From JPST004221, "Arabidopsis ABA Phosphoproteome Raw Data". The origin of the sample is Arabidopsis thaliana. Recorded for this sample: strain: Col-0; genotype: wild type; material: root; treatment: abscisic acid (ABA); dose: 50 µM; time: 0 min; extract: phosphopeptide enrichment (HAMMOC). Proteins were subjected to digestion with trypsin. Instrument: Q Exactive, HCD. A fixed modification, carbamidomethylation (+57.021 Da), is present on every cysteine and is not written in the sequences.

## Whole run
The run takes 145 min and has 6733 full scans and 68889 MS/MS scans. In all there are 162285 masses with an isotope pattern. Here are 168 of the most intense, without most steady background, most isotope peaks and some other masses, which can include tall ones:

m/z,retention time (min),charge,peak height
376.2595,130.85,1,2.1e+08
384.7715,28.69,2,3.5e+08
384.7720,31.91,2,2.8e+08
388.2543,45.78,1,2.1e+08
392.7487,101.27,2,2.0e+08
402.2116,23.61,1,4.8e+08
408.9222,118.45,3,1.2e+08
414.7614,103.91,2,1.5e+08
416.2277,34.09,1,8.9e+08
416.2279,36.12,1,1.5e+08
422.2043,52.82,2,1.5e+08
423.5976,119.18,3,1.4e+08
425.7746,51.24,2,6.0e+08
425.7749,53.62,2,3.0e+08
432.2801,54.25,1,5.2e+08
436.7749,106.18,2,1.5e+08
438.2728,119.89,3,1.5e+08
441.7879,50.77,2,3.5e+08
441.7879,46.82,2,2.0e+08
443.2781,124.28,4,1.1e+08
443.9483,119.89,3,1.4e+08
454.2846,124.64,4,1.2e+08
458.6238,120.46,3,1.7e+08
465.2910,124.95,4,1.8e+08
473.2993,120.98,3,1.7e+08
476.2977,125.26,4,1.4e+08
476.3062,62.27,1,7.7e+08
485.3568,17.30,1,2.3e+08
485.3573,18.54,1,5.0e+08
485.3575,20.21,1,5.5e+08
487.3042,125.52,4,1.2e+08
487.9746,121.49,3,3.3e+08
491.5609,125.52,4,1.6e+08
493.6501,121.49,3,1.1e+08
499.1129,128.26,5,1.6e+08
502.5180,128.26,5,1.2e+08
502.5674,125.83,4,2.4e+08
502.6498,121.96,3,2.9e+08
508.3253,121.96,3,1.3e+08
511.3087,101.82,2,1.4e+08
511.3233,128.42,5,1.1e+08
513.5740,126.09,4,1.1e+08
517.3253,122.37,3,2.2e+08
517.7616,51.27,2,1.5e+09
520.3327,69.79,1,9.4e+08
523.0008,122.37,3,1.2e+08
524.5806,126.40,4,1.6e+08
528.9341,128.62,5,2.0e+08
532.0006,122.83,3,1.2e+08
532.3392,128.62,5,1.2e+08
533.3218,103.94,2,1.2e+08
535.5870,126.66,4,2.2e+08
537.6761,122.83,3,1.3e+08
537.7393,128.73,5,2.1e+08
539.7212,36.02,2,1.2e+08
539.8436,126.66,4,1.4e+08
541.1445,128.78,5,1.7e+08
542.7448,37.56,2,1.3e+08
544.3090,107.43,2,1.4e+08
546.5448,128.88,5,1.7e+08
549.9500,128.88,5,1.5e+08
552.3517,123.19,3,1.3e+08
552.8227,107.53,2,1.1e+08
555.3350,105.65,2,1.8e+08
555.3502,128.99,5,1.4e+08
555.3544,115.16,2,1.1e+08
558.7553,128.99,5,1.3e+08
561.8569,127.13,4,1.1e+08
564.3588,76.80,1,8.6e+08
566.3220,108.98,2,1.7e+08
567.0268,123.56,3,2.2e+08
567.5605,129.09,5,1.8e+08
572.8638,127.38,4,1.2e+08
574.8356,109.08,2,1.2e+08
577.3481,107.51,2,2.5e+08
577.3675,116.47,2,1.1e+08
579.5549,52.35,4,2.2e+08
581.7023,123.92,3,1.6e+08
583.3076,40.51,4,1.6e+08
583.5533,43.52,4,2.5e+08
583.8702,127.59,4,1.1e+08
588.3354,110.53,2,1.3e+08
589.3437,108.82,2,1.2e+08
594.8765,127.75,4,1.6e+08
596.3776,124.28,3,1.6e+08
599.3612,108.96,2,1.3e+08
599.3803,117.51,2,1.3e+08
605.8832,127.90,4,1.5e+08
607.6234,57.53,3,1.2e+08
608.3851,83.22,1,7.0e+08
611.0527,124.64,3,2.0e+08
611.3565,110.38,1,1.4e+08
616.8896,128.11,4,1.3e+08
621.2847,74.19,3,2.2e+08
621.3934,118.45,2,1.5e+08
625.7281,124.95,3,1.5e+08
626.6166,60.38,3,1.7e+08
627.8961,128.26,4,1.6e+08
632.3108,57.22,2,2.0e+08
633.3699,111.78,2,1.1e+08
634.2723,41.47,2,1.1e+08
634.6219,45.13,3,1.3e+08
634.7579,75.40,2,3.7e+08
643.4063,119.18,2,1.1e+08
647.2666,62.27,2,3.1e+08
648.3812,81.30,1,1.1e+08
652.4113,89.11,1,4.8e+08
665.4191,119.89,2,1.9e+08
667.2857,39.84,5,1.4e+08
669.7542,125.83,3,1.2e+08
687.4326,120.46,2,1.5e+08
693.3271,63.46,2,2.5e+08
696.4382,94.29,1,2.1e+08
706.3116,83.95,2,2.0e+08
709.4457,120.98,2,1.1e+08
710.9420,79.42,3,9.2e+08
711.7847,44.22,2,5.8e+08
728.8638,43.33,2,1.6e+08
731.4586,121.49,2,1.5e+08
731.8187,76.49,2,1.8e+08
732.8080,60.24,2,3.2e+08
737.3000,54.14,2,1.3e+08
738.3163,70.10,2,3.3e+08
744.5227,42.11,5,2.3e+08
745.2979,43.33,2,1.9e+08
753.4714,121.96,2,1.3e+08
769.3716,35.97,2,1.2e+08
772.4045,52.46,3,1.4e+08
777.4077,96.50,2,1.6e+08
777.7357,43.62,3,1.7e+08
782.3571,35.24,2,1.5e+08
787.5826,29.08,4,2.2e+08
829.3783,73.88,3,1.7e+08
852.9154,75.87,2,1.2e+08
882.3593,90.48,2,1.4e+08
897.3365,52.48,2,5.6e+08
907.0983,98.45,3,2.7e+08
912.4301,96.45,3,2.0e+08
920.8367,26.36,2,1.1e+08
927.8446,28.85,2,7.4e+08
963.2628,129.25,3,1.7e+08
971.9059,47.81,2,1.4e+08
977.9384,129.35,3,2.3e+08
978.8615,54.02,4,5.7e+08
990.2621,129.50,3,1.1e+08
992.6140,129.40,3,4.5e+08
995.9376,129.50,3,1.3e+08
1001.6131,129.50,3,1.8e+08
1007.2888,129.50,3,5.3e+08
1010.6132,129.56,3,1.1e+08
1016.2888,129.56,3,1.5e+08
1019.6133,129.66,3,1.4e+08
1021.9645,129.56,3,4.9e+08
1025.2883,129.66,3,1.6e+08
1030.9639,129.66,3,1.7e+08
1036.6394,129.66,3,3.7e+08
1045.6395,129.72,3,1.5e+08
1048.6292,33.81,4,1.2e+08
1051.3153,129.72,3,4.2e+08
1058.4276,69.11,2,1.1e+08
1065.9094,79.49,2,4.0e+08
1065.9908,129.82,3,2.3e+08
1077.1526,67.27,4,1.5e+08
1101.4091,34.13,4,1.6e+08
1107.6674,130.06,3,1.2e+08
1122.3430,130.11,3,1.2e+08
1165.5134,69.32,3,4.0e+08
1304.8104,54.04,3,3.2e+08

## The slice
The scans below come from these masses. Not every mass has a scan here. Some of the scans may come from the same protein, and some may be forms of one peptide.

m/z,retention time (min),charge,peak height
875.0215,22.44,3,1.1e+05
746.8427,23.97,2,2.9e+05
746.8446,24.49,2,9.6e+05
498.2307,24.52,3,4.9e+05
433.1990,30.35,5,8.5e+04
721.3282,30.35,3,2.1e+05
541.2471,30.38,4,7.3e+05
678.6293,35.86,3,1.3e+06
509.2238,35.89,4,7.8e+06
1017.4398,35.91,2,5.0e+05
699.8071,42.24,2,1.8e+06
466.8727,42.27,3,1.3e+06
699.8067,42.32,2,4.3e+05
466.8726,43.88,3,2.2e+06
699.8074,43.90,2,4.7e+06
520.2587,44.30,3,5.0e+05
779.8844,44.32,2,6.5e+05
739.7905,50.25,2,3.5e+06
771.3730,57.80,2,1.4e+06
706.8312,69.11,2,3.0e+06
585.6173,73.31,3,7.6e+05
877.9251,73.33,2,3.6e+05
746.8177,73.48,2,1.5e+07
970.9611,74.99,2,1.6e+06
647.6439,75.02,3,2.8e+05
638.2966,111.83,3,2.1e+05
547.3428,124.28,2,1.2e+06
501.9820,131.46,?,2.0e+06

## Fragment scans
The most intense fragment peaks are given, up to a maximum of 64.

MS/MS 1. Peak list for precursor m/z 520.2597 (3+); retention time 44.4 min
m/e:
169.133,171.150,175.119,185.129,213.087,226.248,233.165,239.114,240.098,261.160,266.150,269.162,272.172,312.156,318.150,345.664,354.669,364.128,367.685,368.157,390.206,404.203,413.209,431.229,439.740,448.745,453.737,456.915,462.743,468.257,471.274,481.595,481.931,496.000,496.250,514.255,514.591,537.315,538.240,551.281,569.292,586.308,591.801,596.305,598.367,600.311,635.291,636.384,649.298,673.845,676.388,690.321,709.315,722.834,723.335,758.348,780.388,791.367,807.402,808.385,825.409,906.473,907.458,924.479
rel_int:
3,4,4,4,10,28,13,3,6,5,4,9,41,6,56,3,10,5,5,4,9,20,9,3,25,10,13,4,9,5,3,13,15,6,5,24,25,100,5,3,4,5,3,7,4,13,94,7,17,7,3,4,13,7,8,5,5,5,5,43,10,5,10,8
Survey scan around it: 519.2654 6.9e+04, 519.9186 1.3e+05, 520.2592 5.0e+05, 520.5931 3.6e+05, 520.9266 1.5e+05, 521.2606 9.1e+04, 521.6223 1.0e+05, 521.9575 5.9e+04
Peptide: QQEKPDVVPVS[+79.9663]PR 99%
Fragment assignments:
* 537.315 = y5-H3PO4
* 635.291 = y5
* 318.150 = y5++
* 808.385 = b7-NH3
* 272.172 = y2
* 404.203 = b7-H2O++
* 709.315 = b6-NH3
* 453.737 = b8-H2O++
* 907.458 = b8-NH3
* 213.087 = internal PD
* 825.409 = b7
* 354.669 = b6-H2O++
* 269.162 = y5-H3PO4++
* 413.209 = b7++
* 462.743 = b8++
* 924.479 = b8
* 636.384 = y6-H3PO4
* 312.156 = internal PDV
* 240.098 = b2-NH3
* 496.250 = b4-H2O
* 807.402 = b7-H2O
* 906.473 = b8-H2O
* 538.240 = y4
* 364.128 = internal PVS[+79.9663]
* 367.685 = y6++
* 175.119 = y1
* 368.157 = b3-H2O
* 239.114 = b2-H2O

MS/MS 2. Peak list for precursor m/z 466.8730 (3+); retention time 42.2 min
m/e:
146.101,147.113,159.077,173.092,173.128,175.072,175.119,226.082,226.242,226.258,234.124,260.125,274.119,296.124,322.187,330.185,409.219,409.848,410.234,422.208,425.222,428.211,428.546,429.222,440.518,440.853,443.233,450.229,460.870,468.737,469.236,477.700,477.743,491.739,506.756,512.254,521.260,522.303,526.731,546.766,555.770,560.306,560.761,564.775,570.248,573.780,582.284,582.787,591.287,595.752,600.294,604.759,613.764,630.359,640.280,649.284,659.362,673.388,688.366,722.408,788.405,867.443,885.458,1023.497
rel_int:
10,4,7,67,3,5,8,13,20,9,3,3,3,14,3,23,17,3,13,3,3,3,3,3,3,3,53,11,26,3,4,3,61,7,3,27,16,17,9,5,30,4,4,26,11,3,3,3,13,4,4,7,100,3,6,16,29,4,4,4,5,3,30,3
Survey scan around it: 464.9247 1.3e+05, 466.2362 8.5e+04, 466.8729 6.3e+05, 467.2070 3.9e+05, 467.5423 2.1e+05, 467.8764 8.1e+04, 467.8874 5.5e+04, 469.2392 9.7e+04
Peptide: TASSS[+79.9663]PEHLSFR 99%
Fragment assignments:
* 613.764 = y10++
* 173.092 = b2
* 477.743 = y8-H3PO4++
* 443.233 = y7++
* 885.458 = y7
* 659.362 = y5
* 564.775 = y10-H3PO4++
* 460.870 = precursor-H2O+++
* 330.185 = y5++
* 522.303 = y4
* 409.219 = y3
* 649.284 = y11++
* 521.260 = y9-H3PO4++
* 570.248 = y9++
* 526.731 = y8++
* 175.119 = y1
* 604.759 = y10-H2O++
* 159.077 = internal AS
* 640.280 = y11-H2O++
* 175.072 = internal SS
* 788.405 = y6
* 600.294 = y11-H3PO4++
* 260.125 = b3
* 322.187 = y2
* 867.443 = y7-H2O

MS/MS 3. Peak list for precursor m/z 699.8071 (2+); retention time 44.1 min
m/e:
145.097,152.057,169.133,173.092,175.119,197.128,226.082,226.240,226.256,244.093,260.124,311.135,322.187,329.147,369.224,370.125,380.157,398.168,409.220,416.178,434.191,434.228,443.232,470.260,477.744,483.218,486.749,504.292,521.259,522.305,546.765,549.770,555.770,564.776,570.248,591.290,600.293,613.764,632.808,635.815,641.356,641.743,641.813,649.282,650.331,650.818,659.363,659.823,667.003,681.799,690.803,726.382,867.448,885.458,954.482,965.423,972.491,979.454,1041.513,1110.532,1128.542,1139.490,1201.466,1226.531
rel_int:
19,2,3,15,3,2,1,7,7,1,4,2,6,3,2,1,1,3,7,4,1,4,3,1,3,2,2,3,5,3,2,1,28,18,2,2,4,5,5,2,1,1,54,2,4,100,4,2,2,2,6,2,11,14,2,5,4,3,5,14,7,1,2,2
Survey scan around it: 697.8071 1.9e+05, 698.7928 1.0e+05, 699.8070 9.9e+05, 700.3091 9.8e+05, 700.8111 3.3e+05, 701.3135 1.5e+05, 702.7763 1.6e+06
The same neutral mass as scan 2, in a different charge state, but 2 min later. A modification may sit on another residue here, which would move the fragments between the two sites. The peaks in common include scan 2's y3, y4, y5, y7, y7++, y9++, y10++ and y11++.
Peptide: TASS[+79.9663]SPEHLSFR 75% or TASSS[+79.9663]PEHLSFR 25%
Localization is not certain.
Fragment assignments (first sequence):
* 650.818 = precursor-H3PO4++
* 145.097 = a2
* 564.776 = y10-H3PO4++
* 173.092 = b2
* 885.458 = y7
* 867.448 = y7-H2O
* 1128.542 = y10-H3PO4
* 409.220 = y3
* 690.803 = precursor-H2O++
* 322.187 = y2
* 521.259 = y9-H3PO4++
* 613.764 = y10++
* 1041.513 = y9-H3PO4
* 659.363 = y5
* 434.228 = y7-H2O++
* 972.491 = y8
* 600.293 = y11-H3PO4++
* 416.178 = b5-H3PO4
* 260.124 = b3
* 175.119 = y1
* 522.305 = y4
* 443.232 = y7++
* 504.292 = y4-H2O
* 329.147 = b4-H3PO4
* 477.744 = y8-H2O++
* 979.454 = b10-H3PO4
* 954.482 = y8-H2O
* 486.749 = y8++
* 570.248 = y9++
* 1226.531 = y10
* 649.282 = y11++
* 1139.490 = y9
* 641.356 = y5-H2O

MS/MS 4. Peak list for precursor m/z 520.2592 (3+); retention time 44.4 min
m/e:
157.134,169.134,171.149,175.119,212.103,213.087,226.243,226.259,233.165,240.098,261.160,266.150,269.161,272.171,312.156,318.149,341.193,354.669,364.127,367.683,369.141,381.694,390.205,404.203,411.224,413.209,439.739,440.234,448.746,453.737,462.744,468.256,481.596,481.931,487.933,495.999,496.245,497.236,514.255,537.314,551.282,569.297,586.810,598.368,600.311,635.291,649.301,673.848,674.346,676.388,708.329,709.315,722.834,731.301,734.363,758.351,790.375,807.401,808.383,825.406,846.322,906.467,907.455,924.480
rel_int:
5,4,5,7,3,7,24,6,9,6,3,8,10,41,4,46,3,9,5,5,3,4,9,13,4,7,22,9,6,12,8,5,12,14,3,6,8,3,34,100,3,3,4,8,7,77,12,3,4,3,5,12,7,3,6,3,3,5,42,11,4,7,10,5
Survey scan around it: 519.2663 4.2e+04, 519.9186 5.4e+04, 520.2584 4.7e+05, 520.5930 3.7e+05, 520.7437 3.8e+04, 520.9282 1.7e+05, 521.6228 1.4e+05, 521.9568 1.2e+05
Same precursor as scan 1 and at about the same time. The peaks in common include that scan's b7++, b8, b8++, y1, y2, y5, y5++ and y6++.
Peptide: QQEKPDVVPVS[+79.9663]PR 99%
Fragment assignments:
* 537.314 = y5-H3PO4
* 635.291 = y5
* 318.149 = y5++
* 808.383 = b7-NH3
* 272.171 = y2
* 404.203 = b7-H2O++
* 453.737 = b8-H2O++
* 709.315 = b6-NH3
* 825.406 = b7
* 907.455 = b8-NH3
* 269.161 = y5-H3PO4++
* 354.669 = b6-H2O++
* 462.744 = b8++
* 906.467 = b8-H2O
* 175.119 = y1
* 213.087 = internal PD
* 413.209 = b7++
* 240.098 = b2-NH3
* 734.363 = y6
* 924.480 = b8
* 367.683 = y6++
* 807.401 = b7-H2O
* 364.127 = internal PVS[+79.9663]
* 708.329 = b6-H2O
* 312.156 = internal PDV
* 411.224 = internal PDVV
* 341.193 = y3-H3PO4
* 369.141 = b3-NH3
* 497.236 = b4-NH3

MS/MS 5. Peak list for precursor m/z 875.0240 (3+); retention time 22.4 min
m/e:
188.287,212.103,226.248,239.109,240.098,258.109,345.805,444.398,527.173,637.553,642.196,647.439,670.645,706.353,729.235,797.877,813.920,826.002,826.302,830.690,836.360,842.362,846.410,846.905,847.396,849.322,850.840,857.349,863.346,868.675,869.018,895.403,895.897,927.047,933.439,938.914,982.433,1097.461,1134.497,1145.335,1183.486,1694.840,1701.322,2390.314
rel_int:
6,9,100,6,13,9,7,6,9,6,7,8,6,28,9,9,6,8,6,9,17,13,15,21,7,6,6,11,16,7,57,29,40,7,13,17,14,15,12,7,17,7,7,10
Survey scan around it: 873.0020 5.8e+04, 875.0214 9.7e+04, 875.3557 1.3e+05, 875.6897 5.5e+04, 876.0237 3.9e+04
Peptide: EQGDDDSSPNS[+79.9663]PNDRTESSHLQK 90%
Fragment assignments:
* 869.018 = precursor-H2O+++
* 895.897 = y15++ 13C
* 895.403 = y15++
* 706.353 = y12++
* 846.905 = y15-H3PO4++ 13C
* 1183.486 = y21++
* 938.914 = y16++
* 1097.461 = y19++
* 846.410 = y15-H3PO4++
* 982.433 = y17++
* 933.439 = y17-H3PO4++
* 842.362 = precursor-H3PO4+++
* 240.098 = b2-H2O
* 1134.497 = y21-H3PO4++
* 258.109 = b2
* 527.173 = b5-H2O
* 212.103 = internal PN
* 729.235 = b7-H2O

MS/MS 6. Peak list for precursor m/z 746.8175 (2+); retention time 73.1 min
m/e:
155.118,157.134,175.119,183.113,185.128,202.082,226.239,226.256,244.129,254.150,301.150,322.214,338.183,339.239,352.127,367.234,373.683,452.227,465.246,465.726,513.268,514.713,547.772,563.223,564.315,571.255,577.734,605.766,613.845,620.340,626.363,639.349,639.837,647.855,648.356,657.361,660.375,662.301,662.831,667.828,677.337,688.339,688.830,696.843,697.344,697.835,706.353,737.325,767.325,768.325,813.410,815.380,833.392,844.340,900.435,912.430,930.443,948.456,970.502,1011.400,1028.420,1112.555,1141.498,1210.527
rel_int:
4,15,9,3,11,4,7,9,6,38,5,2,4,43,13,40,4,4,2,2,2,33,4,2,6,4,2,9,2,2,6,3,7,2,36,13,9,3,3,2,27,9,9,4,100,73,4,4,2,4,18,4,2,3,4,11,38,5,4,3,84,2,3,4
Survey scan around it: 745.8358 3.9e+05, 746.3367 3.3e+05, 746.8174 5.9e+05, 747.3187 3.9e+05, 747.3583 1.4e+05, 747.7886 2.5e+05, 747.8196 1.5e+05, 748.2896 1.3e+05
Peptide: AIS[+79.9663]LPSS[+79.9663]PQNYR 98%
Fragment assignments:
* 1028.420 = y8
* 367.234 = b4-H3PO4
* 254.150 = b3-H3PO4
* 930.443 = y8-H3PO4
* 514.713 = y8++
* 677.337 = y5
* 157.134 = a2
* 352.127 = b3
* 185.128 = b2
* 175.119 = y1
* 605.766 = y10-H3PO4++
* 1210.527 = y10-H3PO4
* 452.227 = y3
* 571.255 = y9++
* 373.683 = y6-H3PO4++
* 338.183 = y2
* 1141.498 = y9
* 1011.400 = y8-NH3
* 844.340 = y6
* 833.392 = y7-H3PO4
* 465.726 = y8-H3PO4++

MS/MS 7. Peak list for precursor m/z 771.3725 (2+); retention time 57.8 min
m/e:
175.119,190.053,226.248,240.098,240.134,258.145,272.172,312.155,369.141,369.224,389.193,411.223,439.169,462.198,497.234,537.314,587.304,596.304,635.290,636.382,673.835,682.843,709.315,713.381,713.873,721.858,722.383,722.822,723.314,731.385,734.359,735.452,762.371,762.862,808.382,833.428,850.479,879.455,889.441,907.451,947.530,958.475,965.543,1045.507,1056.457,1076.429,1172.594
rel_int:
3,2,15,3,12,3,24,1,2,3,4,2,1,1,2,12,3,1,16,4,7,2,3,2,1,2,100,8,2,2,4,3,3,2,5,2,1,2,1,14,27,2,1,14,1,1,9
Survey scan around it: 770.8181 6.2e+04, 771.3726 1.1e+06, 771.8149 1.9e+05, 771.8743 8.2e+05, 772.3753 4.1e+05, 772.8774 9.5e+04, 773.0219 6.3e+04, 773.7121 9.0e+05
Compared with scan 4, the neutral mass is about 17.03 Da lighter. The peaks in common include scan 4's y1, y2, y5 and y6. Shifted by that mass: scan 4's b7 to 808.382, b8 to 907.451.
Peptide: [-17.0265]-QQEKPDVVPVS[+79.9663]PR 99%
Fragment assignments:
* 722.383 = precursor-H3PO4++
* 947.530 = y9-H3PO4
* 272.172 = y2
* 635.290 = y5
* 907.451 = b8
* 1045.507 = y9
* 537.314 = y5-H3PO4
* 240.134 = internal EK-H2O
* 1172.594 = b11-H3PO4
* 808.382 = b7
* 734.359 = y6
* 636.382 = y6-H3PO4
* 709.315 = b6
* 240.098 = b2
* 735.452 = y7-H3PO4
* 762.371 = precursor-H2O++
* 258.145 = internal EK
* 175.119 = y1
* 587.304 = y10++
* 497.234 = b4
* 762.862 = precursor-NH3++
* 833.428 = y7
* 369.141 = b3
* 411.223 = internal PDVV
* 879.455 = a8
* 312.155 = internal PDV
* 889.441 = b8-H2O
* 850.479 = y8-H3PO4
* 439.169 = y3

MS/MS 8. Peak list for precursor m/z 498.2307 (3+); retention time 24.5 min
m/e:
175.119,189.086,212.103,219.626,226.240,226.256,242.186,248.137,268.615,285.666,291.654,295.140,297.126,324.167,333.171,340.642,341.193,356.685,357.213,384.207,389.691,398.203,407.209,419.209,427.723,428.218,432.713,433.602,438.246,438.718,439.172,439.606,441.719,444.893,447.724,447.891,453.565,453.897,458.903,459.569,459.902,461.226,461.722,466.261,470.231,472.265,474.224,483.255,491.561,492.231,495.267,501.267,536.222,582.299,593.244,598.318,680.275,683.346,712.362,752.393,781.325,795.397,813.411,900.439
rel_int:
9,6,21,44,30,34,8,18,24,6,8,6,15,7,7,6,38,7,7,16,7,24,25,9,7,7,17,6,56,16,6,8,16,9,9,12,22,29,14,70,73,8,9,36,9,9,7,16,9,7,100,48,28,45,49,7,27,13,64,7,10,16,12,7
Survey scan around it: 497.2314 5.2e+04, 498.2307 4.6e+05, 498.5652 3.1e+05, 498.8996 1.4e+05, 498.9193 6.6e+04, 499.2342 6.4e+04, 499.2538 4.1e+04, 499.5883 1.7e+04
Peptide: KLDGSPNTSGPPS[+79.9663]R 99%
Fragment assignments:
* 495.267 = y5-H3PO4
* 712.362 = b7
* 438.246 = y4-H3PO4
* 593.244 = y5
* 501.267 = b5
* 582.299 = y6-H3PO4
* 219.626 = y4-H3PO4++
* 341.193 = y3-H3PO4
* 536.222 = y4
* 680.275 = y6
* 407.209 = b8++
* 398.203 = b8-H2O++
* 268.615 = y4++
* 212.103 = internal PN
* 248.137 = y5-H3PO4++
* 441.719 = b9-H2O++
* 795.397 = b8-H2O
* 483.255 = b5-H2O
* 297.126 = y5++
* 683.346 = y7-H3PO4
* 813.411 = b8
* 781.325 = y7
* 175.119 = y1
* 470.231 = b10-H2O++
* 447.724 = y9-H3PO4++
* 291.654 = y6-H3PO4++
* 242.186 = b2
* 492.231 = precursor-H2O+++
* 356.685 = b7++
* 598.318 = b6
* 357.213 = b3
* 900.439 = b9
* 189.086 = internal TS
* 439.172 = y3
* 340.642 = y6++

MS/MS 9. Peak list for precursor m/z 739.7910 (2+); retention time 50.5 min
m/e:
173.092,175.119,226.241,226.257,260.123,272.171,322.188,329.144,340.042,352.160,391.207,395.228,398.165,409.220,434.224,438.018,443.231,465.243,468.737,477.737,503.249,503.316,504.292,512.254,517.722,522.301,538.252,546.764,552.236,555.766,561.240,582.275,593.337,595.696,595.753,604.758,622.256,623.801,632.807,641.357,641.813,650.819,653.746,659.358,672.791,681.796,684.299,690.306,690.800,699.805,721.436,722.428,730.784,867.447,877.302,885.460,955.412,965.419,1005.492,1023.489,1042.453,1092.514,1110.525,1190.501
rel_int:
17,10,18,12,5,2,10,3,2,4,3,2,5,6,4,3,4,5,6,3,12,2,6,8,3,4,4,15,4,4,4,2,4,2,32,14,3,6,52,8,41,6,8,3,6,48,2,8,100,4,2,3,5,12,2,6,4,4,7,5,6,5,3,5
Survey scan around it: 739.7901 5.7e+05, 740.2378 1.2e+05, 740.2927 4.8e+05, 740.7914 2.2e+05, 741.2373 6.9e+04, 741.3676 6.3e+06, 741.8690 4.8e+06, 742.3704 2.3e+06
Compared with scan 2, this peptide measures about 79.97 Da heavier. Recurring here: scan 2's b3, y1, y2, y3, y4, y5, y7 and y7++. Moved by the same mass, divided by the ion's charge: scan 2's y10++ to 653.746.
Peptide: TASS[+79.9663]S[+79.9663]PEHLSFR 60% or TASSS[+79.9663]PEHLS[+79.9663]FR 20% or TASS[+79.9663]SPEHLS[+79.9663]FR 15%
Localization is not certain.
Fragment assignments (first sequence):
* 690.800 = precursor-H3PO4++
* 173.092 = b2
* 604.758 = y10-H3PO4++
* 867.447 = y7-H2O
* 322.188 = y2
* 175.119 = y1
* 641.357 = y5-H2O
* 653.746 = y10++
* 885.460 = y7
* 504.292 = y4-H2O
* 409.220 = y3
* 730.784 = precursor-H2O++
* 260.123 = b3
* 434.224 = y7-H2O++
* 522.301 = y4
* 561.240 = y9-H3PO4++
* 443.231 = y7++
* 659.358 = y5
* 391.207 = y3-H2O
* 517.722 = y8-H2O++
* 477.737 = y8-H3PO4++
* 329.144 = b4-H3PO4

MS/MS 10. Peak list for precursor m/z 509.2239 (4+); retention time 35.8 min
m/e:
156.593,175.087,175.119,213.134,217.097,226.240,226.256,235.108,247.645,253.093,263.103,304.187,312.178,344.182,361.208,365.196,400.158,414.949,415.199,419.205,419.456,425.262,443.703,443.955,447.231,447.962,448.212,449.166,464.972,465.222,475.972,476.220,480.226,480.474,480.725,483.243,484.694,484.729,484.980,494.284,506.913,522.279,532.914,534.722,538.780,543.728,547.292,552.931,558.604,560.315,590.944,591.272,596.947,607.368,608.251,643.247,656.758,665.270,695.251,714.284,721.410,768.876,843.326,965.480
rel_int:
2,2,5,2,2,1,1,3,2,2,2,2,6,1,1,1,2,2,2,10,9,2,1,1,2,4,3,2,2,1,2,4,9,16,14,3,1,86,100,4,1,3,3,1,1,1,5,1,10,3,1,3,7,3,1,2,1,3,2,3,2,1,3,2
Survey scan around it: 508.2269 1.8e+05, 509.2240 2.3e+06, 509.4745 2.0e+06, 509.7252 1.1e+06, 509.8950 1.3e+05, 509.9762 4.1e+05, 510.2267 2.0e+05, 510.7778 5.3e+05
Peptide: FDHENAEKDENLS[+79.9663]LHR 99%
Fragment assignments:
* 484.980 = precursor-H3PO4++++ 13C
* 484.729 = precursor-H3PO4++++
* 312.178 = y2
* 175.119 = y1
* 547.292 = y9-H3PO4++
* 494.284 = y4-H3PO4
* 665.270 = b11++
* 714.284 = b6
* 607.368 = y5-H3PO4
* 483.243 = y8-H3PO4++
* 235.108 = a2
* 843.326 = b7
* 247.645 = y4-H3PO4++
* 304.187 = y5-H3PO4++
* 253.093 = internal DH
* 263.103 = b2
* 721.410 = y6-H3PO4
* 425.262 = y3
* 965.480 = y8-H3PO4
* 400.158 = b3
* 643.247 = b5
* 156.593 = y2++
* 213.134 = y3++
* 361.208 = y6-H3PO4++
* 768.876 = y13-H3PO4++
* 608.251 = b10++
* 656.758 = b11-NH3++
* 443.703 = y14++++
* 543.728 = b9++
* 443.955 = y14++++ 13C
* 534.722 = b9-H2O++

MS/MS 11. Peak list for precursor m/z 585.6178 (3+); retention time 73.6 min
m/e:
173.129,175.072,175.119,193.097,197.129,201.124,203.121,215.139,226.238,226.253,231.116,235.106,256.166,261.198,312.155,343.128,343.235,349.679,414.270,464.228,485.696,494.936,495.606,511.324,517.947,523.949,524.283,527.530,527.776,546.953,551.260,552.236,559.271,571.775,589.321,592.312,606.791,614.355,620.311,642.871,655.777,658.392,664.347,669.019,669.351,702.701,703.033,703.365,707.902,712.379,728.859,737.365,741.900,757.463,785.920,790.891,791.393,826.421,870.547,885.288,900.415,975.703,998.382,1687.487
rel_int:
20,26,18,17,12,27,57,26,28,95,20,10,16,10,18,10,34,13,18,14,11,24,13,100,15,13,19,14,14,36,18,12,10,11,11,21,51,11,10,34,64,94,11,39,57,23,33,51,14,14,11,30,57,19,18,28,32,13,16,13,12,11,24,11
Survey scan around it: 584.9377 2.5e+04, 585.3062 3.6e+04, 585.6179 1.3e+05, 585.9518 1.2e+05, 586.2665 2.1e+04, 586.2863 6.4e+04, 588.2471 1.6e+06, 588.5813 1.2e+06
Peptide: SSS[+79.9663]EGNDKLVFPAPVK 99%
Fragment assignments:
* 511.324 = y5
* 658.392 = y6
* 741.900 = y14-H3PO4++
* 343.235 = y3
* 642.871 = y12++
* 791.393 = y14++ 13C
* 790.891 = y14++
* 175.072 = b2
* 998.382 = b9
* 757.463 = y7
* 414.270 = y4
* 870.547 = y8
* 256.166 = y5++
* 900.415 = b9-H3PO4
* 614.355 = y11++

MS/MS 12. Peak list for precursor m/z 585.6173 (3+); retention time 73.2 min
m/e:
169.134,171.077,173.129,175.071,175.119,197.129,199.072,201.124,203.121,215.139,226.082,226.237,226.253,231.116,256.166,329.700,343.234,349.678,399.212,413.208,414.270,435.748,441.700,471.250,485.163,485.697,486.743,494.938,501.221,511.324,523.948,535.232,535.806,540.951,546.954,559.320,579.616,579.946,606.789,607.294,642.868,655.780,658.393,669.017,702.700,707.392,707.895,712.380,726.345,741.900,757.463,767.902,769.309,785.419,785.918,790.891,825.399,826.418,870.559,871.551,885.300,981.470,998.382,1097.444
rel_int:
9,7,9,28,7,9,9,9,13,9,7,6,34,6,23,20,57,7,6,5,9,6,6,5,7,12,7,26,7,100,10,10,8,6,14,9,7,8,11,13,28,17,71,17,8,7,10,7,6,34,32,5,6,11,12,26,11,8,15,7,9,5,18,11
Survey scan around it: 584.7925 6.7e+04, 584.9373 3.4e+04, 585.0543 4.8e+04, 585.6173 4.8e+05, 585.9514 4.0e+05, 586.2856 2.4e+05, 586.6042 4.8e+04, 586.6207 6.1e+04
The same precursor as scan 11 and at about the same time. Shared peaks include scan 11's y3, y4, y5, y5++, y6, y7, y12++ and y14++.
Peptide: SSS[+79.9663]EGNDKLVFPAPVK 99%
Fragment assignments:
* 511.324 = y5
* 658.393 = y6
* 343.234 = y3
* 741.900 = y14-H3PO4++
* 757.463 = y7
* 642.868 = y12++
* 175.071 = b2
* 790.891 = y14++
* 256.166 = y5++
* 329.700 = y6++
* 998.382 = b9
* 785.918 = y15-H3PO4++ 13C
* 785.419 = y15-H3PO4++
* 825.399 = y15-H2O++
* 1097.444 = b10
* 707.895 = y13++ 13C
* 197.129 = internal PV
* 885.300 = b8
* 414.270 = y4
* 169.134 = internal PV-CO
* 579.946 = precursor-NH3+++
* 707.392 = y13++
* 579.616 = precursor-H2O+++

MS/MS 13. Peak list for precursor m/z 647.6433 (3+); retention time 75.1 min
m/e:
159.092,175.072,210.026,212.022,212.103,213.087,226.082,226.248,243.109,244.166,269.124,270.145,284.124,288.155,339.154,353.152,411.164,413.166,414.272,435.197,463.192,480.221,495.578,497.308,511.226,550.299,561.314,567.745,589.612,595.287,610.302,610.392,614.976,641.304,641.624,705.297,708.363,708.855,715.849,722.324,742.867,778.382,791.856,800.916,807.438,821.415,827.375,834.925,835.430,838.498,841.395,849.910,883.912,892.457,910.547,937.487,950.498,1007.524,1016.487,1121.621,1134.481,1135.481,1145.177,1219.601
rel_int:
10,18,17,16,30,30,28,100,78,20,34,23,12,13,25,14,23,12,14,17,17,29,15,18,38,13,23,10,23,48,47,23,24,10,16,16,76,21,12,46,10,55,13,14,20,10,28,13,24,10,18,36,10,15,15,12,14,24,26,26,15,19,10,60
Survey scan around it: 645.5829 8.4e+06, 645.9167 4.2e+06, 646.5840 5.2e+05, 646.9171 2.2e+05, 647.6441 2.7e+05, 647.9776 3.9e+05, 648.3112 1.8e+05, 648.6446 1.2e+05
Peptide: NQPGNPNPDAEVIALS[+79.9663]PK 99%
Fragment assignments:
* 243.109 = b2
* 708.363 = y6
* 1219.601 = y11
* 595.287 = y5
* 610.302 = y11++
* 722.324 = b7
* 511.226 = b5
* 849.910 = y16++
* 269.124 = internal PGN
* 212.103 = internal NP
* 213.087 = internal PD
* 480.221 = internal PGNPN
* 226.082 = b2-NH3
* 1121.621 = y11-H3PO4
* 1007.524 = y9
* 561.314 = y11-H3PO4++
* 610.392 = y6-H3PO4
* 411.164 = y3
* 807.438 = y7
* 244.166 = y2
* 1135.481 = b11 13C
* 841.395 = y16-NH3++
* 497.308 = y5-H3PO4
* 705.297 = b7-NH3
* 1134.481 = b11
* 800.916 = y16-H3PO4++
* 284.124 = internal PDA
* 413.166 = internal PDAE
* 715.849 = y13++
* 838.498 = y8-H3PO4

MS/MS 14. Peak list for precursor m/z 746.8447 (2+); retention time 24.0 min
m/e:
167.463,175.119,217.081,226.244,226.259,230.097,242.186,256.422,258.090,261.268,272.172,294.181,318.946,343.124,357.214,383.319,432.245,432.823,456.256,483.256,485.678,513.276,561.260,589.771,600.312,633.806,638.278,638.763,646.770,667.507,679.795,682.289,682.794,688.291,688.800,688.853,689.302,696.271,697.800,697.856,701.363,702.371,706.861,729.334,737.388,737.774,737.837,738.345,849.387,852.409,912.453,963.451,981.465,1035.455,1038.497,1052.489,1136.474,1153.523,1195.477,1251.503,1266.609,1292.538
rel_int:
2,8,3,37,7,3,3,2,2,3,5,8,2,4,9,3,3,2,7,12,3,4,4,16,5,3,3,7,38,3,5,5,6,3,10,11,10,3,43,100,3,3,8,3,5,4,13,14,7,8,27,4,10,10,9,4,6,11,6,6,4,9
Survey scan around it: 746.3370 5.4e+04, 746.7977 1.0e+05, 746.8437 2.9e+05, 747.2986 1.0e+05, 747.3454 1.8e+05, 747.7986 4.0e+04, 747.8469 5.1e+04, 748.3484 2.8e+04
Same neutral mass as scan 8, in a different charge state. A modification may sit on another residue here, which would move the fragments between the two sites. Shared peaks include that scan's b2, b3 and y1.
Peptide: KLDGS[+79.9663]PNTSGPPSR 99%
Fragment assignments:
* 697.856 = precursor-H3PO4++
* 912.453 = y9
* 738.345 = precursor-H2O++ 13C
* 737.837 = precursor-H2O++
* 483.256 = b5-H3PO4
* 1153.523 = y12-H3PO4
* 1038.497 = y11-H3PO4
* 357.214 = b3
* 175.119 = y1
* 456.256 = y4
* 682.794 = y13++
* 1136.474 = y11
* 1251.503 = y12
* 600.312 = y6
* 1266.609 = y13-H3PO4
* 513.276 = y5
* 242.186 = b2
* 633.806 = y13-H3PO4++
* 701.363 = y7
Likely interfering peptide: KAPCGEGTNTWDR (2+), giving y7 849.387, y9 1035.455, y10 1195.477, y11 1292.538

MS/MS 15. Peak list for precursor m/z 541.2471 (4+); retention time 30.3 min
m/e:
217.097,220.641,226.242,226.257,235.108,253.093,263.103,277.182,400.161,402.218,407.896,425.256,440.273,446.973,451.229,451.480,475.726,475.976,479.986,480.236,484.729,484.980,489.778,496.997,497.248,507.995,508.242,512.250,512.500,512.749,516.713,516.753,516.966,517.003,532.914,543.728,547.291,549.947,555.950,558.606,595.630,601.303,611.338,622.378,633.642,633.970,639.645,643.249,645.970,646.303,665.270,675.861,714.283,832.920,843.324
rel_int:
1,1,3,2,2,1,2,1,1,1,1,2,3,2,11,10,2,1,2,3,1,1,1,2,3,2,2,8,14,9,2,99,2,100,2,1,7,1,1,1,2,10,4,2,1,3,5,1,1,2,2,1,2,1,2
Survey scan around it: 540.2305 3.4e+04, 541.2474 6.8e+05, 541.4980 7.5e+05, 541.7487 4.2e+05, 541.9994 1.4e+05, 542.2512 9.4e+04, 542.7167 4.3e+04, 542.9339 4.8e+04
Relative to scan 10, this peptide measures about 128.09 Da heavier. Recurring here: that scan's b2, b3, b5, b6, b7, b9++ and b11++. Moved by the same mass, divided by the ion's charge: scan 10's y2 to 440.273 (y3 here), y2++ to 220.641 (y3++ here), y3++ to 277.182 (y4++ here), y14++++ to 475.726 (y15++++ here).
Peptide: FDHENAEKDENLS[+79.9663]LHRK 99%
Fragment assignments:
* 517.003 = precursor-H3PO4++++ 13C
* 516.753 = precursor-H3PO4++++
* 547.291 = y9-H3PO4++
* 611.338 = y10-H3PO4++
* 440.273 = y3
* 622.378 = y5-H3PO4
* 235.108 = a2
* 263.103 = b2
* 843.324 = b7
* 714.283 = b6
* 665.270 = b11++
* 475.726 = y15++++
* 425.256 = y7-H3PO4++
* 475.976 = y15++++ 13C
* 489.778 = y8-H3PO4++
* 400.161 = b3
* 643.249 = b5
* 832.920 = y14-H3PO4++
* 220.641 = y3++
* 277.182 = y4++
* 543.728 = b9++
* 675.861 = y11-H3PO4++

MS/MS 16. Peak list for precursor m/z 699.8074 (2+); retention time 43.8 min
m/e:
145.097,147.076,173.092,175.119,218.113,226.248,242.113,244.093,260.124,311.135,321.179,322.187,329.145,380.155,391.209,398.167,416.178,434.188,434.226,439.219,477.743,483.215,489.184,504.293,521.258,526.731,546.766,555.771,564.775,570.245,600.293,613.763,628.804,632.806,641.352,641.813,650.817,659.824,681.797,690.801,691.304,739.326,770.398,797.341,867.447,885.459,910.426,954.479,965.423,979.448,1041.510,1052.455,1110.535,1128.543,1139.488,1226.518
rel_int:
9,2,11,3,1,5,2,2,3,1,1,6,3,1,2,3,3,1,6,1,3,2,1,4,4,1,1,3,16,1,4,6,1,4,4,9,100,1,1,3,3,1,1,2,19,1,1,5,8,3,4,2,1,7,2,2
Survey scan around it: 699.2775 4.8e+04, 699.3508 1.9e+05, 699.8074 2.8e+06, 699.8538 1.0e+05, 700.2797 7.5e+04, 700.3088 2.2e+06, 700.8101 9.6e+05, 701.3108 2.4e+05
Same neutral mass as scan 2, at another charge, but 2 min later. A modification may sit on another residue here, which would move the fragments between the two sites. Recurring here: that scan's b2, b3, y1, y2, y8++, y9++ and y10++.
Peptide: TASSSPEHLS[+79.9663]FR 99%
Fragment assignments:
* 650.817 = precursor-H3PO4++
* 867.447 = y7-H3PO4
* 564.775 = y10-H3PO4++
* 173.092 = b2
* 145.097 = a2
* 965.423 = y7
* 1128.543 = y10-H3PO4
* 434.226 = y7-H3PO4++
* 322.187 = y2
* 613.763 = y10++
* 954.479 = y8-H3PO4
* 504.293 = y4-H3PO4
* 1041.510 = y9-H3PO4
* 641.352 = y5-H3PO4
* 521.258 = y9-H3PO4++
* 600.293 = y11-H3PO4++
* 477.743 = y8-H3PO4++
* 260.124 = b3
* 416.178 = b5-H2O
* 979.448 = b10-H3PO4
* 329.145 = b4-H2O
* 691.304 = precursor-H2O++ 13C
* 175.119 = y1
* 690.801 = precursor-H2O++
* 1226.518 = y10
* 483.215 = y7++
* 242.113 = b3-H2O
* 797.341 = b8
* 1139.488 = y9
* 391.209 = y3-H3PO4
* 1052.455 = y8
* 434.188 = b5
* 489.184 = y3
* 526.731 = y8++
* 739.326 = y5
* 910.426 = b9
* 570.245 = y9++
* 770.398 = y6-H3PO4

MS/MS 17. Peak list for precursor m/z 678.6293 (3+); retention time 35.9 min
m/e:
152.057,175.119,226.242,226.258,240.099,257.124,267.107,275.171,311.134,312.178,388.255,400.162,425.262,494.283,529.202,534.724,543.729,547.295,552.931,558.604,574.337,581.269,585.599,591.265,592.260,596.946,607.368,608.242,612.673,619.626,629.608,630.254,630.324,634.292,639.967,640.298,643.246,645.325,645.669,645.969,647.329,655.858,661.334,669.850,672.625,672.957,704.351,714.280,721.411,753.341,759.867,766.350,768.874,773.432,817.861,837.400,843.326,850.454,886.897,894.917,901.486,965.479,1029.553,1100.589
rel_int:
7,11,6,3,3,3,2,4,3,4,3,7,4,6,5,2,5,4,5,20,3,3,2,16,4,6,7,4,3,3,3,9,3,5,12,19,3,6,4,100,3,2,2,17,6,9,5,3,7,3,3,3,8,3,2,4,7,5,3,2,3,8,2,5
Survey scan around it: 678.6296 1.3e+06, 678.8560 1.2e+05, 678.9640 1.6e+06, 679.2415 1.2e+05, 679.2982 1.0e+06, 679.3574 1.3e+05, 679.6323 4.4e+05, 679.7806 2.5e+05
Same neutral mass as scan 10, at another charge and at about the same time. Shared peaks include that scan's b3, b5, b6, b7, b9++, y1, y2 and y3.
Peptide: FDHENAEKDENLS[+79.9663]LHR 99%
Fragment assignments:
* 645.969 = precursor-H3PO4+++
* 591.265 = y14+++
* 175.119 = y1
* 672.957 = precursor-NH3+++
* 965.479 = y8-H3PO4
* 768.874 = y13-H3PO4++
* 721.411 = y6-H3PO4
* 400.162 = b3
* 843.326 = b7
* 607.368 = y5-H3PO4
* 672.625 = precursor-H2O+++
* 494.283 = y4-H3PO4
* 543.729 = b9++
* 704.351 = y12-H3PO4++
* 529.202 = b4
* 850.454 = y7-H3PO4
* 312.178 = y2
* 547.295 = y9-H3PO4++
* 592.260 = y4
* 425.262 = y3
* 837.400 = y14-H3PO4++
* 629.608 = y15+++
* 714.280 = b6
* 753.341 = y12++
* 643.246 = b5
* 647.329 = y11-H3PO4++
* 534.724 = b9-H2O++
* 894.917 = y15-H3PO4++
* 817.861 = y13++
* 267.107 = internal HE

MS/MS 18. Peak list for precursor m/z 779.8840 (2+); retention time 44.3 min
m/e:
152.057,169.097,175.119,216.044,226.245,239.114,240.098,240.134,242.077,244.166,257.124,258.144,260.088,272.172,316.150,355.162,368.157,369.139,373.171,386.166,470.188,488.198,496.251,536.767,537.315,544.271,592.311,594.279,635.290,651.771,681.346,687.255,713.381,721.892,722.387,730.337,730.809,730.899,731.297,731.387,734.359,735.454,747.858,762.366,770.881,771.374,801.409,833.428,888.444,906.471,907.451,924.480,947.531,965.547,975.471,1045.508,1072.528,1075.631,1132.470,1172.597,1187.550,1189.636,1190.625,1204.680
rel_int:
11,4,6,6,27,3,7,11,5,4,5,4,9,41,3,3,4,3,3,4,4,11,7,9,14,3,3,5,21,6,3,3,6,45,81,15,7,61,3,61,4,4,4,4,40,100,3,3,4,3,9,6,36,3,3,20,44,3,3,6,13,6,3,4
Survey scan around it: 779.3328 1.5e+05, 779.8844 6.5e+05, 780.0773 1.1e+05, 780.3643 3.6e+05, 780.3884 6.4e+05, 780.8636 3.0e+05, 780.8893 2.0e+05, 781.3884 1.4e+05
The same neutral mass as scan 4, at another charge and at about the same time. The peaks in common include scan 4's b8, y1, y2, y5 and y6.
Peptide: QQEKPDVVPVS[+79.9663]PR 99%
Fragment assignments:
* 771.374 = precursor-NH3++
* 730.899 = precursor-H3PO4++
* 272.172 = y2
* 770.881 = precursor-H2O++
* 947.531 = y9-H3PO4
* 635.290 = y5
* 1045.508 = y9
* 537.315 = y5-H3PO4
* 240.134 = internal EK-H2O
* 907.451 = b8-NH3
* 496.251 = b4-H2O
* 240.098 = b2-NH3
* 924.480 = b8
* 175.119 = y1
* 257.124 = b2
* 368.157 = b3-H2O
* 735.454 = y7-H3PO4
* 734.359 = y6
* 386.166 = b3
* 258.144 = internal EK
* 239.114 = b2-H2O
* 906.471 = b8-H2O
* 1075.631 = y10-H3PO4
* 833.428 = y7
* 355.162 = b6-NH3++
* 369.139 = b3-NH3
Likely interfering peptide: DGSLDPSSGSIGNEPK (2+), giving y2 244.166, b3 260.088, b4 373.171, b5 488.198, y5 544.271, y8 801.409, y9 888.444, y10 975.471, y11 1072.528, y12 1187.550

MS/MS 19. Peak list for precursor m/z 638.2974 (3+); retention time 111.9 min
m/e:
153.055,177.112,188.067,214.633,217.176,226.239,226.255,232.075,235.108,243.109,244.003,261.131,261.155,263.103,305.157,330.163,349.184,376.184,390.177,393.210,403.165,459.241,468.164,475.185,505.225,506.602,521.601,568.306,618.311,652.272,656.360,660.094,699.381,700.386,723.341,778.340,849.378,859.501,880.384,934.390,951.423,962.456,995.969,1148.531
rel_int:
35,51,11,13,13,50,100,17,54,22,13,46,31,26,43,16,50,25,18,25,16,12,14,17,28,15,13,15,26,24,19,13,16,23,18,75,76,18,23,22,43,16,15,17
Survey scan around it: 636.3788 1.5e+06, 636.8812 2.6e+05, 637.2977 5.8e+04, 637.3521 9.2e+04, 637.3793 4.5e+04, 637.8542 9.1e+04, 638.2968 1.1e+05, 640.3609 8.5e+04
Peptide: DFFNQIDALACLEDNK 99%
Fragment assignments:
* 849.378 = y7
* 778.340 = y6
* 235.108 = a2
* 951.423 = b8
* 261.155 = y2
* 505.225 = y4
* 263.103 = b2
* 618.311 = y5
* 376.184 = y3
* 652.272 = b5
* 880.384 = b7
* 934.390 = b8-NH3
* 390.177 = internal FNQ
* 1148.531 = y10
* 403.165 = internal CLE
* 962.456 = y8

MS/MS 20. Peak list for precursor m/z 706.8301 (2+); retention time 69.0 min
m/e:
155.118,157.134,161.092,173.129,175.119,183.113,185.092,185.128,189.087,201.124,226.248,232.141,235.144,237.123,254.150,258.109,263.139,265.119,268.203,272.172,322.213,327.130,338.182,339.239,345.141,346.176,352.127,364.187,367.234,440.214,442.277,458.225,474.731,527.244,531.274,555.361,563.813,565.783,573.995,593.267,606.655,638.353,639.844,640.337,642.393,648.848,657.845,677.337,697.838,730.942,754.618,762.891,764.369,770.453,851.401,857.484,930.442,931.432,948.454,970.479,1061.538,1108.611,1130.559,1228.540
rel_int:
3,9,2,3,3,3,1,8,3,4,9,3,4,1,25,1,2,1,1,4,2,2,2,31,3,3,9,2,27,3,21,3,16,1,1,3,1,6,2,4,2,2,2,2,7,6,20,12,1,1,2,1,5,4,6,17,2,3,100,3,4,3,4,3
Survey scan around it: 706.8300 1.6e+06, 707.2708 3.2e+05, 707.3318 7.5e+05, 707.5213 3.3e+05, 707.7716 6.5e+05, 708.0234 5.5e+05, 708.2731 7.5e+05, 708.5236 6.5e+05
Relative to scan 6, the neutral mass is about 79.97 Da lighter. The peaks in common include scan 6's b2, b3, y1, y2 and y5. Shifted by that mass, divided by the ion's charge: that scan's y6 to 764.369, y8 to 948.454, y8++ to 474.731, y9 to 1061.538, y9++ to 531.274.
Peptide: AIS[+79.9663]LPSSPQNYR 99%
Fragment assignments:
* 948.454 = y8
* 367.234 = b4-H3PO4
* 254.150 = b3-H3PO4
* 657.845 = precursor-H3PO4++
* 474.731 = y8++
* 677.337 = y5
* 157.134 = a2
* 352.127 = b3
* 185.128 = b2
* 851.401 = y7
* 565.783 = y10-H3PO4++
* 764.369 = y6
* 1061.538 = y9
* 1130.559 = y10-H3PO4
* 175.119 = y1
* 1228.540 = y10
* 931.432 = y8-NH3
* 930.442 = y8-H2O
* 338.182 = y2
* 638.353 = b7-H3PO4
* 185.092 = internal PS
* 531.274 = y9++

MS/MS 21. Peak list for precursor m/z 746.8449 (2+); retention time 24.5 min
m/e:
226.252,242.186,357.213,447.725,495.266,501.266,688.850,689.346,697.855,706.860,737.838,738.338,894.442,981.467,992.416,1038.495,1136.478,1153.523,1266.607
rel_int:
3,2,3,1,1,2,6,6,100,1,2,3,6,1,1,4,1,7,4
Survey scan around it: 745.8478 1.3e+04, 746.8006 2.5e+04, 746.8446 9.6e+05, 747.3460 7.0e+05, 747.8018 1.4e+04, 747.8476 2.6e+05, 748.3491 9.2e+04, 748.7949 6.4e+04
The same precursor as scan 14. A modification may sit on another residue here, which would move the fragments between the two sites. Shared peaks include that scan's b2, b3 and y11.
Peptide: KLDGSPNTSGPPS[+79.9663]R 60% or KLDGSPNTS[+79.9663]GPPSR 25% or KLDGSPNT[+79.9663]SGPPSR 5%
Localization is not certain.
Fragment assignments (first sequence):
* 697.855 = precursor-H3PO4++
* 1153.523 = y12-H3PO4
* 894.442 = y9-H3PO4
* 1038.495 = y11-H3PO4
* 1266.607 = y13-H3PO4
* 357.213 = b3
* 738.338 = precursor-H2O++ 13C
* 501.266 = b5
* 737.838 = precursor-H2O++
* 242.186 = b2
* 992.416 = y9
* 1136.478 = y11
* 981.467 = y10-H3PO4
* 495.266 = y5-H3PO4
* 447.725 = y9-H3PO4++

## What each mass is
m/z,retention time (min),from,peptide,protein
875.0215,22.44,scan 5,EQGDDDSSPNS[+79.9663]PNDRTESSHLQK,F14P22.230
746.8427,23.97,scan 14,KLDGS[+79.9663]PNTSGPPSR,F14P22.230
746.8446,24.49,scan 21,KLDGSPNTSGPPS[+79.9663]R (site uncertain),F14P22.230
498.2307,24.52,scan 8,KLDGSPNTSGPPS[+79.9663]R,F14P22.230
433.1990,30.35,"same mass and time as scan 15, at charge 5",FDHENAEKDENLS[+79.9663]LHRK,F14P22.230
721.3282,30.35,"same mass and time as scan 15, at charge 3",FDHENAEKDENLS[+79.9663]LHRK,F14P22.230
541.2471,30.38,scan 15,FDHENAEKDENLS[+79.9663]LHRK,F14P22.230
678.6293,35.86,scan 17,FDHENAEKDENLS[+79.9663]LHR,F14P22.230
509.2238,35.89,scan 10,FDHENAEKDENLS[+79.9663]LHR,F14P22.230
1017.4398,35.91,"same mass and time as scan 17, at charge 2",FDHENAEKDENLS[+79.9663]LHR,F14P22.230
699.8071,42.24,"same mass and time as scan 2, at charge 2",TASSS[+79.9663]PEHLSFR,F14P22.230
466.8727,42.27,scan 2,TASSS[+79.9663]PEHLSFR,F14P22.230
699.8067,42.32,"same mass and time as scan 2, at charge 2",TASSS[+79.9663]PEHLSFR,F14P22.230
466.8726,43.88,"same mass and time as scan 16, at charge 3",TASSSPEHLS[+79.9663]FR,F14P22.230
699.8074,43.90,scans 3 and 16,TASSSPEHLS[+79.9663]FR,F14P22.230
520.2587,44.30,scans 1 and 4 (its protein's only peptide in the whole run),QQEKPDVVPVS[+79.9663]PR,AGD10 (rests on one peptide)
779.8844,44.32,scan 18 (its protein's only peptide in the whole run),QQEKPDVVPVS[+79.9663]PR,AGD10 (rests on one peptide)
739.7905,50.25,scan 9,TASS[+79.9663]S[+79.9663]PEHLSFR (site uncertain),F14P22.230
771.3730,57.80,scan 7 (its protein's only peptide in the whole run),[-17.0265]-QQEKPDVVPVS[+79.9663]PR,AGD10 (rests on one peptide)
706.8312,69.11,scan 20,AIS[+79.9663]LPSSPQNYR,F14P22.230
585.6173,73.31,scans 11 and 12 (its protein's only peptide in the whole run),SSS[+79.9663]EGNDKLVFPAPVK,Uncharacterized protein (A0A178UGH4) (rests on one peptide)
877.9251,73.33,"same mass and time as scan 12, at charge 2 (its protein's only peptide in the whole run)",SSS[+79.9663]EGNDKLVFPAPVK,Uncharacterized protein (A0A178UGH4) (rests on one peptide)
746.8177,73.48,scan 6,AIS[+79.9663]LPSS[+79.9663]PQNYR,F14P22.230
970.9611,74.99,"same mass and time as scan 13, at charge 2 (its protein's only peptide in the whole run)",NQPGNPNPDAEVIALS[+79.9663]PK,IDD6 (rests on one peptide)
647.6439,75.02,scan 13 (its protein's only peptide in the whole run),NQPGNPNPDAEVIALS[+79.9663]PK,IDD6 (rests on one peptide)
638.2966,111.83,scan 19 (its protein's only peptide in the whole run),DFFNQIDALACLEDNK,RPN2 (rests on one peptide)
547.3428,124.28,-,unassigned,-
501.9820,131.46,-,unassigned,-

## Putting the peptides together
- Scans 2, 3, 5, 6, 8, 9, 10, 14, 15, 16, 17, 20 and 21: 6 peptides of Uncharacterized protein F14P22.230 (F14P22.230, Q9M2F3). These scans cover residues 292-321, 362-373, 446-468 and 498-509 of its 816 residues.